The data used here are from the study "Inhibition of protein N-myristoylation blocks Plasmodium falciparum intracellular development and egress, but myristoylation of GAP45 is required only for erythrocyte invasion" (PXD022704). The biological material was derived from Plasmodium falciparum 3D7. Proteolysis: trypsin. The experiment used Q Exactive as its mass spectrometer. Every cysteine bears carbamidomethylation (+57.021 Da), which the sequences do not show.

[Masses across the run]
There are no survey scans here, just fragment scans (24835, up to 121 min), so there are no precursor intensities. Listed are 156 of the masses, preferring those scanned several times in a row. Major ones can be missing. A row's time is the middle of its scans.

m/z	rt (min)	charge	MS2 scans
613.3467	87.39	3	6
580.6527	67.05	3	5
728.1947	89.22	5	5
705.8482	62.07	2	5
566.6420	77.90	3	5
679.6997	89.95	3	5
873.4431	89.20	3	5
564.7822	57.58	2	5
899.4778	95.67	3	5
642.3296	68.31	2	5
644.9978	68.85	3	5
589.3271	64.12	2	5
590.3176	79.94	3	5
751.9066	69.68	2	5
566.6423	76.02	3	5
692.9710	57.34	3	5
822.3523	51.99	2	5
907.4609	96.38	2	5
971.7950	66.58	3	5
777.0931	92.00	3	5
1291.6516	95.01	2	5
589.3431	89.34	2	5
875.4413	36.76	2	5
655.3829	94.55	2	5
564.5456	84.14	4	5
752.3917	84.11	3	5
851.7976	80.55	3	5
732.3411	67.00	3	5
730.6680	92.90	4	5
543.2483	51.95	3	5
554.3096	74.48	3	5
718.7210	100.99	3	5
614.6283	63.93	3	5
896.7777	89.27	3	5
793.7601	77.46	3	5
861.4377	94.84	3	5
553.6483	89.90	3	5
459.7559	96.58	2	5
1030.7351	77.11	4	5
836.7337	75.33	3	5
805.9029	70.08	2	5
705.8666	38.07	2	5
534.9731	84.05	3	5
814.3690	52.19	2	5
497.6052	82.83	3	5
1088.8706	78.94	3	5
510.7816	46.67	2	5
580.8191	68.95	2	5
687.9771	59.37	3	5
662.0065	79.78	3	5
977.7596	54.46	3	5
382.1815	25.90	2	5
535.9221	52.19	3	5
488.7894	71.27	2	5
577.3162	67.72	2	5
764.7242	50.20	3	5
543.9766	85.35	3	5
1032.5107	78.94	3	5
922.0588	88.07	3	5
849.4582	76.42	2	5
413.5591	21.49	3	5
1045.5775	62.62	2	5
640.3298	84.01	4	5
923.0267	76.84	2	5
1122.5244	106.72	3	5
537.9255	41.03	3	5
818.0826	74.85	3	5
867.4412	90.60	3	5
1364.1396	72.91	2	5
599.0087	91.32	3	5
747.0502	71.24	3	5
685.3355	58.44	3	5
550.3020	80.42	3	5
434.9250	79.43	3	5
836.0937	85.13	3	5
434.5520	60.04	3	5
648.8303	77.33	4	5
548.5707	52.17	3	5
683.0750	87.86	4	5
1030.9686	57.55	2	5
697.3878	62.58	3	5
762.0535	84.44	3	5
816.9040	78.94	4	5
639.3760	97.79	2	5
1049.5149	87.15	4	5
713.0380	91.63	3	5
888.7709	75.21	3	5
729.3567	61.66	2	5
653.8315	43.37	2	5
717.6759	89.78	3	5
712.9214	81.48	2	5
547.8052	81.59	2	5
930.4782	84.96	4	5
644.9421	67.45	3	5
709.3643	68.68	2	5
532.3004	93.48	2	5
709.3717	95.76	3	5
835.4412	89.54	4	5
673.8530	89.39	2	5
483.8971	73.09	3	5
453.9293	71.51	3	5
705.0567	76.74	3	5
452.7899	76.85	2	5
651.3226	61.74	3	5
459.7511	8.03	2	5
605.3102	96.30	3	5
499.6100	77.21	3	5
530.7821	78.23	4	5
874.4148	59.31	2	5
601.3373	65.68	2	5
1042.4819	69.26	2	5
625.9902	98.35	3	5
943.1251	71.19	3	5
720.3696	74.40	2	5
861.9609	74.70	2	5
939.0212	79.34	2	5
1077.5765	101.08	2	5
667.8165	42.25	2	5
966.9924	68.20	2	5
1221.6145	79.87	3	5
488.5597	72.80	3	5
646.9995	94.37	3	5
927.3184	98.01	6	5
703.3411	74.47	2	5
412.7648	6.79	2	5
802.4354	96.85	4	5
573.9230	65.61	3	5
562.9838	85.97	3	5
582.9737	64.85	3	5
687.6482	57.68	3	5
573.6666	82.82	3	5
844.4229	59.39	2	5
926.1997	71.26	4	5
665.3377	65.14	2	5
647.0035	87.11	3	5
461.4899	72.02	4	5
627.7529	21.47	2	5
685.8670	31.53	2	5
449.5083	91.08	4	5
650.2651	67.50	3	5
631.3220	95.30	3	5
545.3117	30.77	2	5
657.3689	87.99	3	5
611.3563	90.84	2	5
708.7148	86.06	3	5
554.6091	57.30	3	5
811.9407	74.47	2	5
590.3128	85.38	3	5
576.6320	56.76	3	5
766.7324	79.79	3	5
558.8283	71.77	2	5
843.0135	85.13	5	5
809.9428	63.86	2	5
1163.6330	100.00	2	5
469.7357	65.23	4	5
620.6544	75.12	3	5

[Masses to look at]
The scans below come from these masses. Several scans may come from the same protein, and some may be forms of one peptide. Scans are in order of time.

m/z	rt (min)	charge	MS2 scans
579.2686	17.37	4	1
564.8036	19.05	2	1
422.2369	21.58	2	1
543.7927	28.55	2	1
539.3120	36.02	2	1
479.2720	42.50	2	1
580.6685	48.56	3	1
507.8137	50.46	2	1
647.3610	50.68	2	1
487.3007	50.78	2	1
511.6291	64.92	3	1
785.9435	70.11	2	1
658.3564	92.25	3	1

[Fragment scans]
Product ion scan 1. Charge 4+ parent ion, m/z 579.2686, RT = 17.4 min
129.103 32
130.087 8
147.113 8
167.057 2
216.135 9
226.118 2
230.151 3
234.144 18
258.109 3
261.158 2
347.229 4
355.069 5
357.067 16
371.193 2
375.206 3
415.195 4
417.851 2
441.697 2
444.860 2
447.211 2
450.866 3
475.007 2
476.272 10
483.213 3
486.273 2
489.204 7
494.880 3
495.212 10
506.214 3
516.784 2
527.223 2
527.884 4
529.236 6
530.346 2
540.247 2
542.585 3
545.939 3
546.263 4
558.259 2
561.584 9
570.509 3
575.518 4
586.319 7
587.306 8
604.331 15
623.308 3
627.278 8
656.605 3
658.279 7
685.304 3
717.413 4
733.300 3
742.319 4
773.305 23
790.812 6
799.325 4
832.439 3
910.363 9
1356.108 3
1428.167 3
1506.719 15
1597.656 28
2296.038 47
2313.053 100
Best match: REENEDHTNKNDDIQEISK
Confidence: 99%
Other contenders: nothing close
Source protein: Endoplasmic reticulum transmembrane protein (PF3D7_1429600, Q8ILG8)
Assigned peaks: 147.11 is y1 +K | 234.14 is y2 +S | 347.23 is y3 +I | 476.27 is y4 +E | 604.33 is y5 +Q | 717.41 is y6 +I | 832.44 is y7 +D | 540.25 is y18++++ | 415.20 is b3 +REE | 529.24 is b4 +N | 658.28 is b5 +E | 773.31 is b6 +D | 910.36 is b7 +H | 506.21 is b8++ +T | 627.28 is b10++ +NK | 494.88 is b12+++ +ND | 1597.66 is b13 +D | 799.33 is b13++ | 129.10 is y1-H2O | 130.09 is y1-NH3 | 216.14 is y2-H2O | 586.32 is y5-H2O | 587.31 is y5-NH3 | 733.30 is b12-NH3++ | 790.81 is b13-NH3++ | 371.19 is internal IQE

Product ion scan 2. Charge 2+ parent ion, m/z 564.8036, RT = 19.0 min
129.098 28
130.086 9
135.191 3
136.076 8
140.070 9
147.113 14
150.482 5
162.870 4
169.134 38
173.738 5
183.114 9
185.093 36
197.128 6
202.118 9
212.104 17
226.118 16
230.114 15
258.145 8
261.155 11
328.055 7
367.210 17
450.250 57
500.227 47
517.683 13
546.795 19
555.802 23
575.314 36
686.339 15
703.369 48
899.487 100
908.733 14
Best match: QTPVQSNINK
Confidence: 90%
Other contenders: nothing close
Source protein: Protein FAM33A (PF3D7_0307500, O97253)
Assigned peaks: 147.11 is y1 +K | 261.16 is y2 +N | 575.31 is y5 +SNI | 703.37 is y6 +Q | 899.49 is y8 +PV | 450.25 is y8++ | 230.11 is b2 +QT | 130.09 is y1-NH3 | 686.34 is y6-NH3 | 212.10 is b2-H2O | 202.12 is a2 | 555.80 is precursor-H2O++ | 169.13 is internal PV-CO | 197.13 is internal PV

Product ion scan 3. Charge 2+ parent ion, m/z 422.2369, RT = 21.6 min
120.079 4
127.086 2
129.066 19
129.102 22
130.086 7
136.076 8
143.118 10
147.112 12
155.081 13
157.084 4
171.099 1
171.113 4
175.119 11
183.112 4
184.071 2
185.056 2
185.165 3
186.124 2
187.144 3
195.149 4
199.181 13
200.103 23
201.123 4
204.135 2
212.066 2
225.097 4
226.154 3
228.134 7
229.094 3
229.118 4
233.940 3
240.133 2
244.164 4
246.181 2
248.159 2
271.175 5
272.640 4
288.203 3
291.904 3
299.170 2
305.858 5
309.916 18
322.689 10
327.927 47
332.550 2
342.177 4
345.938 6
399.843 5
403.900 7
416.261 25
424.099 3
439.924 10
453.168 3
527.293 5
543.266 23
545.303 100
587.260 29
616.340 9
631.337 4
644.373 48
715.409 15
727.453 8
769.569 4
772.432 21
Best match: AGAVEQLR
Confidence: 99%
Other contenders: nothing close
Source protein: Signal recognition particle receptor subunit alpha, putative (PF3D7_1366600, Q8ID42)
Assigned peaks: 175.12 is y1 +R | 288.20 is y2 +L | 416.26 is y3 +Q | 545.30 is y4 +E | 644.37 is y5 +V | 322.69 is y5++ | 715.41 is y6 +A | 772.43 is y7 +G | 129.07 is b2 +AG | 200.10 is b3 +A | 299.17 is b4 +V | 271.18 is y2-NH3 | 527.29 is y4-H2O | 143.12 is internal AV-CO | 171.11 is internal AV | 201.12 is internal VE-CO | 228.13 is internal GAV | 229.12 is internal VE

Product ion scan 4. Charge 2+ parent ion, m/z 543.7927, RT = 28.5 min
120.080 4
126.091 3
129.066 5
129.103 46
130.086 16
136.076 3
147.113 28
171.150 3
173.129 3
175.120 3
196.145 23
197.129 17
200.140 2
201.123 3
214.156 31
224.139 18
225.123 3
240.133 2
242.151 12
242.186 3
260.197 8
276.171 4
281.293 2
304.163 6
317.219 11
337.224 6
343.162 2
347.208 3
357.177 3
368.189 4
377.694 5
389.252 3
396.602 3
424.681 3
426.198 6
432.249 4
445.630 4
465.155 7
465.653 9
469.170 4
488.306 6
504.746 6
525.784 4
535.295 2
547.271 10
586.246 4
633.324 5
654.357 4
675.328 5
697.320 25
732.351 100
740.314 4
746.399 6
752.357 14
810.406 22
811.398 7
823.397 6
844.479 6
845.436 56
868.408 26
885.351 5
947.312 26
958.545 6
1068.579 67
Best match: QIIGQDDAVK
Confidence: 99%
Other contenders: nothing close
Source protein: Chaperone protein ClpB1 (PF3D7_0816600, Q8IB03)
Assigned peaks: 147.11 is y1 +K | 317.22 is y3 +AV | 432.25 is y4 +D | 547.27 is y5 +D | 675.33 is y6 +Q | 732.35 is y7 +G | 845.44 is y8 +I | 242.15 is b2 +QI | 129.10 is y1-H2O | 130.09 is y1-NH3 | 224.14 is b2-H2O | 225.12 is b2-NH3 | 337.22 is b3-H2O | 752.36 is b7-H2O | 823.40 is b8-H2O | 214.16 is a2

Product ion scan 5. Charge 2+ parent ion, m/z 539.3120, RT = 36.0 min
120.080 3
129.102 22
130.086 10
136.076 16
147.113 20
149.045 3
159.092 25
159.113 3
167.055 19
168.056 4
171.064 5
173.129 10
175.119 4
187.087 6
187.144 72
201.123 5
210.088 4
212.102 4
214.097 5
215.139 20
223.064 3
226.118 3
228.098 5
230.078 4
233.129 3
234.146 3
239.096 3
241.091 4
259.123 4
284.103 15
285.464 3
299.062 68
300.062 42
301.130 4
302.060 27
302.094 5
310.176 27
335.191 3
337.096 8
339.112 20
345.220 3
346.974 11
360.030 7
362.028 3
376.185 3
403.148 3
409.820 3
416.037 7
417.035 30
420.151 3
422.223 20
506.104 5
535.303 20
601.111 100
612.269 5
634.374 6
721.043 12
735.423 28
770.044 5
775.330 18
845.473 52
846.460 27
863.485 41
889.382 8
Best match: TLQTVLSTSK
Confidence: 99%
Other contenders: nothing close
Source protein: Chaperone protein ClpB1 (PF3D7_0816600, Q8IB03)
Assigned peaks: 147.11 is y1 +K | 234.15 is y2 +S | 335.19 is y3 +T | 422.22 is y4 +S | 535.30 is y5 +L | 634.37 is y6 +V | 735.42 is y7 +T | 863.49 is y8 +Q | 215.14 is b2 +TL | 129.10 is y1-H2O | 130.09 is y1-NH3 | 845.47 is y8-H2O | 846.46 is y8-NH3 | 187.14 is a2

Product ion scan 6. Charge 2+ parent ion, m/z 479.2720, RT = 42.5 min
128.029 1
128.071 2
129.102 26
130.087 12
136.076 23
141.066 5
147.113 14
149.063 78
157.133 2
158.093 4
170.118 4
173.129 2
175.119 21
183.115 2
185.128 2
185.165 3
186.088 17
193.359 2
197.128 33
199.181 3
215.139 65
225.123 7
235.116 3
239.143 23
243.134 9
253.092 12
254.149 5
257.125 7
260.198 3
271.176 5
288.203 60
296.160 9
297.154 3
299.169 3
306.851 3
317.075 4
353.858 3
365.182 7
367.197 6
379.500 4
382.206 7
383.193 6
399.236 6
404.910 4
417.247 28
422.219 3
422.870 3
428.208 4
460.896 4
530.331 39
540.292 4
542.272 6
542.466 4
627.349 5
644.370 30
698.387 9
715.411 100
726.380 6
Best match: EIANIEIR
Confidence: 99%
Other contenders: nothing close
Source protein: Chaperone protein ClpB1 (PF3D7_0816600, Q8IB03)
Assigned peaks: 175.12 is y1 +R | 288.20 is y2 +I | 417.25 is y3 +E | 530.33 is y4 +I | 644.37 is y5 +N | 715.41 is y6 +A | 243.13 is b2 +EI | 428.21 is b4 +AN | 158.09 is y1-NH3 | 271.18 is y2-NH3 | 399.24 is y3-H2O | 627.35 is y5-NH3 | 698.39 is y6-NH3 | 225.12 is b2-H2O | 296.16 is b3-H2O | 215.14 is a2 | 157.13 is internal IA-CO | 185.13 is internal IA | 186.09 is internal AN | 299.17 is internal IAN

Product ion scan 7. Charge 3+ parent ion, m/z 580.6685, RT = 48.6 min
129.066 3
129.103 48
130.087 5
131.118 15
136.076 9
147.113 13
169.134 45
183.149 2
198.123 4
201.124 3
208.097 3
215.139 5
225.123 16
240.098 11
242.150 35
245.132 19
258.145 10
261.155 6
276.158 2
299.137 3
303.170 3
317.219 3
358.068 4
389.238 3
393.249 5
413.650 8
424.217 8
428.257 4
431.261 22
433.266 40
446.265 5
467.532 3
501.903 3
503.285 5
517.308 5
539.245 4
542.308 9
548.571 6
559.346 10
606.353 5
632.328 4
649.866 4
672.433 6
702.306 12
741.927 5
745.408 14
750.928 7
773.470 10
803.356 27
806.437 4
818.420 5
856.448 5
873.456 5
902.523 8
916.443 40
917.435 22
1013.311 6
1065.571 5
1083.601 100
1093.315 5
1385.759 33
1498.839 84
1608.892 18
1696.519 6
Best match: IQLSSKPIQLENIEK
Confidence: 99%
Other contenders: nothing close
Source protein: Chaperone protein ClpB1 (PF3D7_0816600, Q8IB03)
Assigned peaks: 147.11 is y1 +K | 276.16 is y2 +E | 389.24 is y3 +I | 503.29 is y4 +N | 632.33 is y5 +E | 745.41 is y6 +L | 873.46 is y7 +Q | 1083.60 is y9 +PI | 542.31 is y9++ | 606.35 is y10++ +K | 649.87 is y11++ +S | 1385.76 is y12 +S | 1498.84 is y13 +L | 242.15 is b2 +IQ | 129.10 is y1-H2O | 130.09 is y1-NH3 | 258.15 is y2-H2O | 856.45 is y7-NH3 | 1608.89 is y14-H2O | 225.12 is b2-NH3 | 201.12 is internal LS
Another precursor seems to contribute: LMLTYDYNK (2+, m/z 580.79): 245.13 is b2 | 261.16 is y2 | 424.22 is y3 | 539.25 is y4 | 702.31 is y5 | 803.36 is y6 | 916.44 is y7

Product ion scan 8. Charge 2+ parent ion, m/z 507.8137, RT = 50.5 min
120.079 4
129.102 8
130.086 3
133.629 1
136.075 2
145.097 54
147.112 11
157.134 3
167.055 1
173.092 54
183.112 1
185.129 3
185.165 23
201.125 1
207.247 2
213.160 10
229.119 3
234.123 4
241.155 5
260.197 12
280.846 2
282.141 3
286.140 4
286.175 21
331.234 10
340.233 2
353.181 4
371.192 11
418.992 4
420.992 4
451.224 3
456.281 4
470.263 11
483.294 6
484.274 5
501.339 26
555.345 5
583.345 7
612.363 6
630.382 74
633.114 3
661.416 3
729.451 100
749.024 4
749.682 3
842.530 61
Best match: TAIVEGLAIK
Confidence: 99%
Other contenders: nothing close
Source protein: Chaperone protein ClpB1 (PF3D7_0816600, Q8IB03)
Assigned peaks: 147.11 is y1 +K | 260.20 is y2 +I | 331.23 is y3 +A | 501.34 is y5 +GL | 630.38 is y6 +E | 729.45 is y7 +V | 842.53 is y8 +I | 173.09 is b2 +TA | 286.18 is b3 +I | 129.10 is y1-H2O | 130.09 is y1-NH3 | 145.10 is a2 | 157.13 is internal AI-CO | 185.13 is internal AI | 185.17 is internal IV-CO | 201.13 is internal VE-CO | 213.16 is internal IV | 229.12 is internal VE | 286.14 is internal VEG | 371.19 is internal EGLA

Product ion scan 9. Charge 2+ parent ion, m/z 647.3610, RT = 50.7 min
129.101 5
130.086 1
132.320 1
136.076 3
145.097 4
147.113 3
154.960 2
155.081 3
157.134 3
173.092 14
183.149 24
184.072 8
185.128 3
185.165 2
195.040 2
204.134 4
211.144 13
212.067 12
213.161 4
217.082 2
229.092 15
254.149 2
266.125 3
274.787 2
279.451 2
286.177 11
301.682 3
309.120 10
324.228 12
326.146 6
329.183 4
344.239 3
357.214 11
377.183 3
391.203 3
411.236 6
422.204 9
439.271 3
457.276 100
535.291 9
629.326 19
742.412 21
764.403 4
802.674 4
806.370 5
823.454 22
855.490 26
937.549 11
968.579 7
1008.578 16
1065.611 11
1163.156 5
Best match: NNPILLGDPGVGK
Confidence: 99%
Other contenders: nothing close
Source protein: Chaperone protein ClpB1 (PF3D7_0816600, Q8IB03)
Assigned peaks: 147.11 is y1 +K | 204.13 is y2 +G | 457.28 is y5 +PGV | 629.33 is y7 +GD | 742.41 is y8 +L | 855.49 is y9 +L | 968.58 is y10 +I | 229.09 is b2 +NN | 326.15 is b3 +P | 129.10 is y1-H2O | 130.09 is y1-NH3 | 286.18 is y3-NH3 | 212.07 is b2-NH3 | 309.12 is b3-NH3 | 422.20 is b4-NH3 | 535.29 is b5-NH3 | 155.08 is internal PG | 183.15 is internal PI-CO | 211.14 is internal PI | 254.15 is internal PGV | 324.23 is internal PIL

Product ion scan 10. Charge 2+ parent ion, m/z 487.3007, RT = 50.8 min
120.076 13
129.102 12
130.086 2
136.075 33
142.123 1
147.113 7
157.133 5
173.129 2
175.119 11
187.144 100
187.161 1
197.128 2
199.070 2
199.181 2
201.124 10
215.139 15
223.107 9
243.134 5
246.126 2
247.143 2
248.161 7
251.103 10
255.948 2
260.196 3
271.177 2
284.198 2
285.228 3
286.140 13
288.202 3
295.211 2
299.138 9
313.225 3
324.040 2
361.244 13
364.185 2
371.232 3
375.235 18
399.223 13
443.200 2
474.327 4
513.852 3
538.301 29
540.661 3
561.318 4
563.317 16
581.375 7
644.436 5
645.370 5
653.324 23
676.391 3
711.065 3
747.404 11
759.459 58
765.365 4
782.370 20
Best match: TIDGIILTK
Confidence: 99%
Other contenders: nothing close
Source protein: Signal recognition particle receptor subunit alpha, putative (PF3D7_1366600, Q8ID42)
Assigned peaks: 147.11 is y1 +K | 248.16 is y2 +T | 361.24 is y3 +L | 474.33 is y4 +I | 644.44 is y6 +GI | 759.46 is y7 +D | 215.14 is b2 +TI | 129.10 is y1-H2O | 130.09 is y1-NH3 | 371.23 is y7-H2O++ | 197.13 is b2-H2O | 187.14 is a2 | 284.20 is internal GII | 286.14 is internal IDG | 399.22 is internal IDGI
Another precursor seems to contribute: KALSYLEDYSLR (3+, m/z 486.59): 175.12 is y1 | 288.20 is y2 | 313.23 is b3 | 375.24 is y3 | 538.30 is y4 | 563.32 is b5 | 653.32 is y5 | 782.37 is y6

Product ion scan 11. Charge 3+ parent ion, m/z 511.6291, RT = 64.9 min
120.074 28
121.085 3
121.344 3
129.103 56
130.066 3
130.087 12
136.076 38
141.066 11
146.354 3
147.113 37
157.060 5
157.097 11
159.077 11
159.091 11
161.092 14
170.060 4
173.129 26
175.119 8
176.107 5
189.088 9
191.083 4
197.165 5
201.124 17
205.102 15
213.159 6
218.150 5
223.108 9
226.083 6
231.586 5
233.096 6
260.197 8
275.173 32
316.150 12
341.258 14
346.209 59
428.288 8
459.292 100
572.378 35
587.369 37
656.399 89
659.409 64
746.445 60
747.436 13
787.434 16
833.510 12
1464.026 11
Best match: KLVSLDMSSLIAGAK
Confidence: 99%
Other contenders: nothing close
Source protein: Chaperone protein ClpB1 (PF3D7_0816600, Q8IB03)
Assigned peaks: 147.11 is y1 +K | 218.15 is y2 +A | 275.17 is y3 +G | 346.21 is y4 +A | 459.29 is y5 +I | 572.38 is y6 +L | 659.41 is y7 +S | 746.45 is y8 +S | 341.26 is b3 +KLV | 428.29 is b4 +S | 656.40 is b6 +LD | 787.43 is b7 +M | 129.10 is y1-H2O | 130.09 is y1-NH3 | 201.12 is y2-NH3 | 213.16 is internal LV | 316.15 is internal SLD

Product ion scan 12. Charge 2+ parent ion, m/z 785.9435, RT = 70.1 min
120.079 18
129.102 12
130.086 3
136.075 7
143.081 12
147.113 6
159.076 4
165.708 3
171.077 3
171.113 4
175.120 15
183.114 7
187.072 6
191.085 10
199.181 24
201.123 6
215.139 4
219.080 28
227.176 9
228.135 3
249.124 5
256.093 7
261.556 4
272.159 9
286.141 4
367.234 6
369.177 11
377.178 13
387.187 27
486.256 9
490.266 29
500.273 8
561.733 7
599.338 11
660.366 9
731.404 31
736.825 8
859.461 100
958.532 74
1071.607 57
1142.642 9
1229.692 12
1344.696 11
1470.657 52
Best match: ILDSALVQAAVLSDR
Confidence: 99%
Other contenders: nothing close
Source protein: Chaperone protein ClpB1 (PF3D7_0816600, Q8IB03)
Assigned peaks: 175.12 is y1 +R | 377.18 is y3 +SD | 490.27 is y4 +L | 660.37 is y6 +AV | 731.40 is y7 +A | 859.46 is y8 +Q | 958.53 is y9 +V | 1071.61 is y10 +L | 1142.64 is y11 +A | 1229.69 is y12 +S | 1344.70 is y13 +D | 227.18 is b2 +IL | 500.27 is b5 +DSA | 199.18 is a2 | 143.08 is internal AA | 159.08 is internal SA | 171.11 is internal AV | 183.11 is internal LS-H2O | 201.12 is internal LS | 228.14 is internal VQ | 272.16 is internal SAL | 387.19 is internal LDSA

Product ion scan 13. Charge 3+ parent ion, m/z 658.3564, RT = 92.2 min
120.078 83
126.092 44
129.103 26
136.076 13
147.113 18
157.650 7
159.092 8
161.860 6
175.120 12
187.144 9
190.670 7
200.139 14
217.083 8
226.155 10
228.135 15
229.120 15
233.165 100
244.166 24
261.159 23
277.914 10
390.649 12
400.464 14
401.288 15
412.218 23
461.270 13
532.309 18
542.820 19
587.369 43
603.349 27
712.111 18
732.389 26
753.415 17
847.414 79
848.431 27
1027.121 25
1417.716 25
Best match: FLPDKAIDLIDEAASNLK
Confidence: 90%
Other contenders: nothing close
Source protein: Chaperone protein ClpB1 (PF3D7_0816600, Q8IB03)
Assigned peaks: 147.11 is y1 +K | 461.27 is y4 +SNL | 532.31 is y5 +A | 603.35 is y6 +A | 732.39 is y7 +E | 847.41 is y8 +D | 261.16 is b2 +FL | 129.10 is y1-H2O | 848.43 is b16-H2O++ | 233.17 is a2 | 200.14 is internal KA | 228.14 is internal NL | 229.12 is internal ID | 412.22 is internal PDKA | 120.08 is immonium F

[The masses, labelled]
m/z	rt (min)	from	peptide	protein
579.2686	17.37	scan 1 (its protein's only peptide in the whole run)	REENEDHTNKNDDIQEISK	Endoplasmic reticulum transmembrane protein (Q8ILG8) (rests on one peptide)
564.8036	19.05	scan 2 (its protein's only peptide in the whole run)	QTPVQSNINK	Protein FAM33A (O97253) (rests on one peptide)
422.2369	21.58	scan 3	AGAVEQLR	Signal recognition particle receptor subunit alpha, putative (Q8ID42)
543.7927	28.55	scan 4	QIIGQDDAVK	Chaperone protein ClpB1 (Q8IB03)
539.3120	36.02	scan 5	TLQTVLSTSK	Chaperone protein ClpB1 (Q8IB03)
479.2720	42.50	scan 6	EIANIEIR	Chaperone protein ClpB1 (Q8IB03)
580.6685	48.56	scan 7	IQLSSKPIQLENIEK	Chaperone protein ClpB1 (Q8IB03)
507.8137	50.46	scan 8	TAIVEGLAIK	Chaperone protein ClpB1 (Q8IB03)
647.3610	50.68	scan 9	NNPILLGDPGVGK	Chaperone protein ClpB1 (Q8IB03)
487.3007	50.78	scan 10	TIDGIILTK	Signal recognition particle receptor subunit alpha, putative (Q8ID42)
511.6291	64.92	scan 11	KLVSLDMSSLIAGAK	Chaperone protein ClpB1 (Q8IB03)
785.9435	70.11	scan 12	ILDSALVQAAVLSDR	Chaperone protein ClpB1 (Q8IB03)
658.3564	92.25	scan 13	FLPDKAIDLIDEAASNLK	Chaperone protein ClpB1 (Q8IB03)

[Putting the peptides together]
- Scans 3 and 10: 2 peptides of Signal recognition particle receptor subunit alpha, putative (PF3D7_1366600, Q8ID42). These scans cover residues 411-418 and 521-529 of its 576 residues.
- Scans 4, 5, 6, 7, 8, 9, 11, 12 and 13: 9 peptides of Chaperone protein ClpB1 (PF3D7_0816600, Q8IB03). These scans cover residues 238-247, 353-375, 389-403, 519-533, 539-571, 780-789 and 985-992 of its 1070 residues.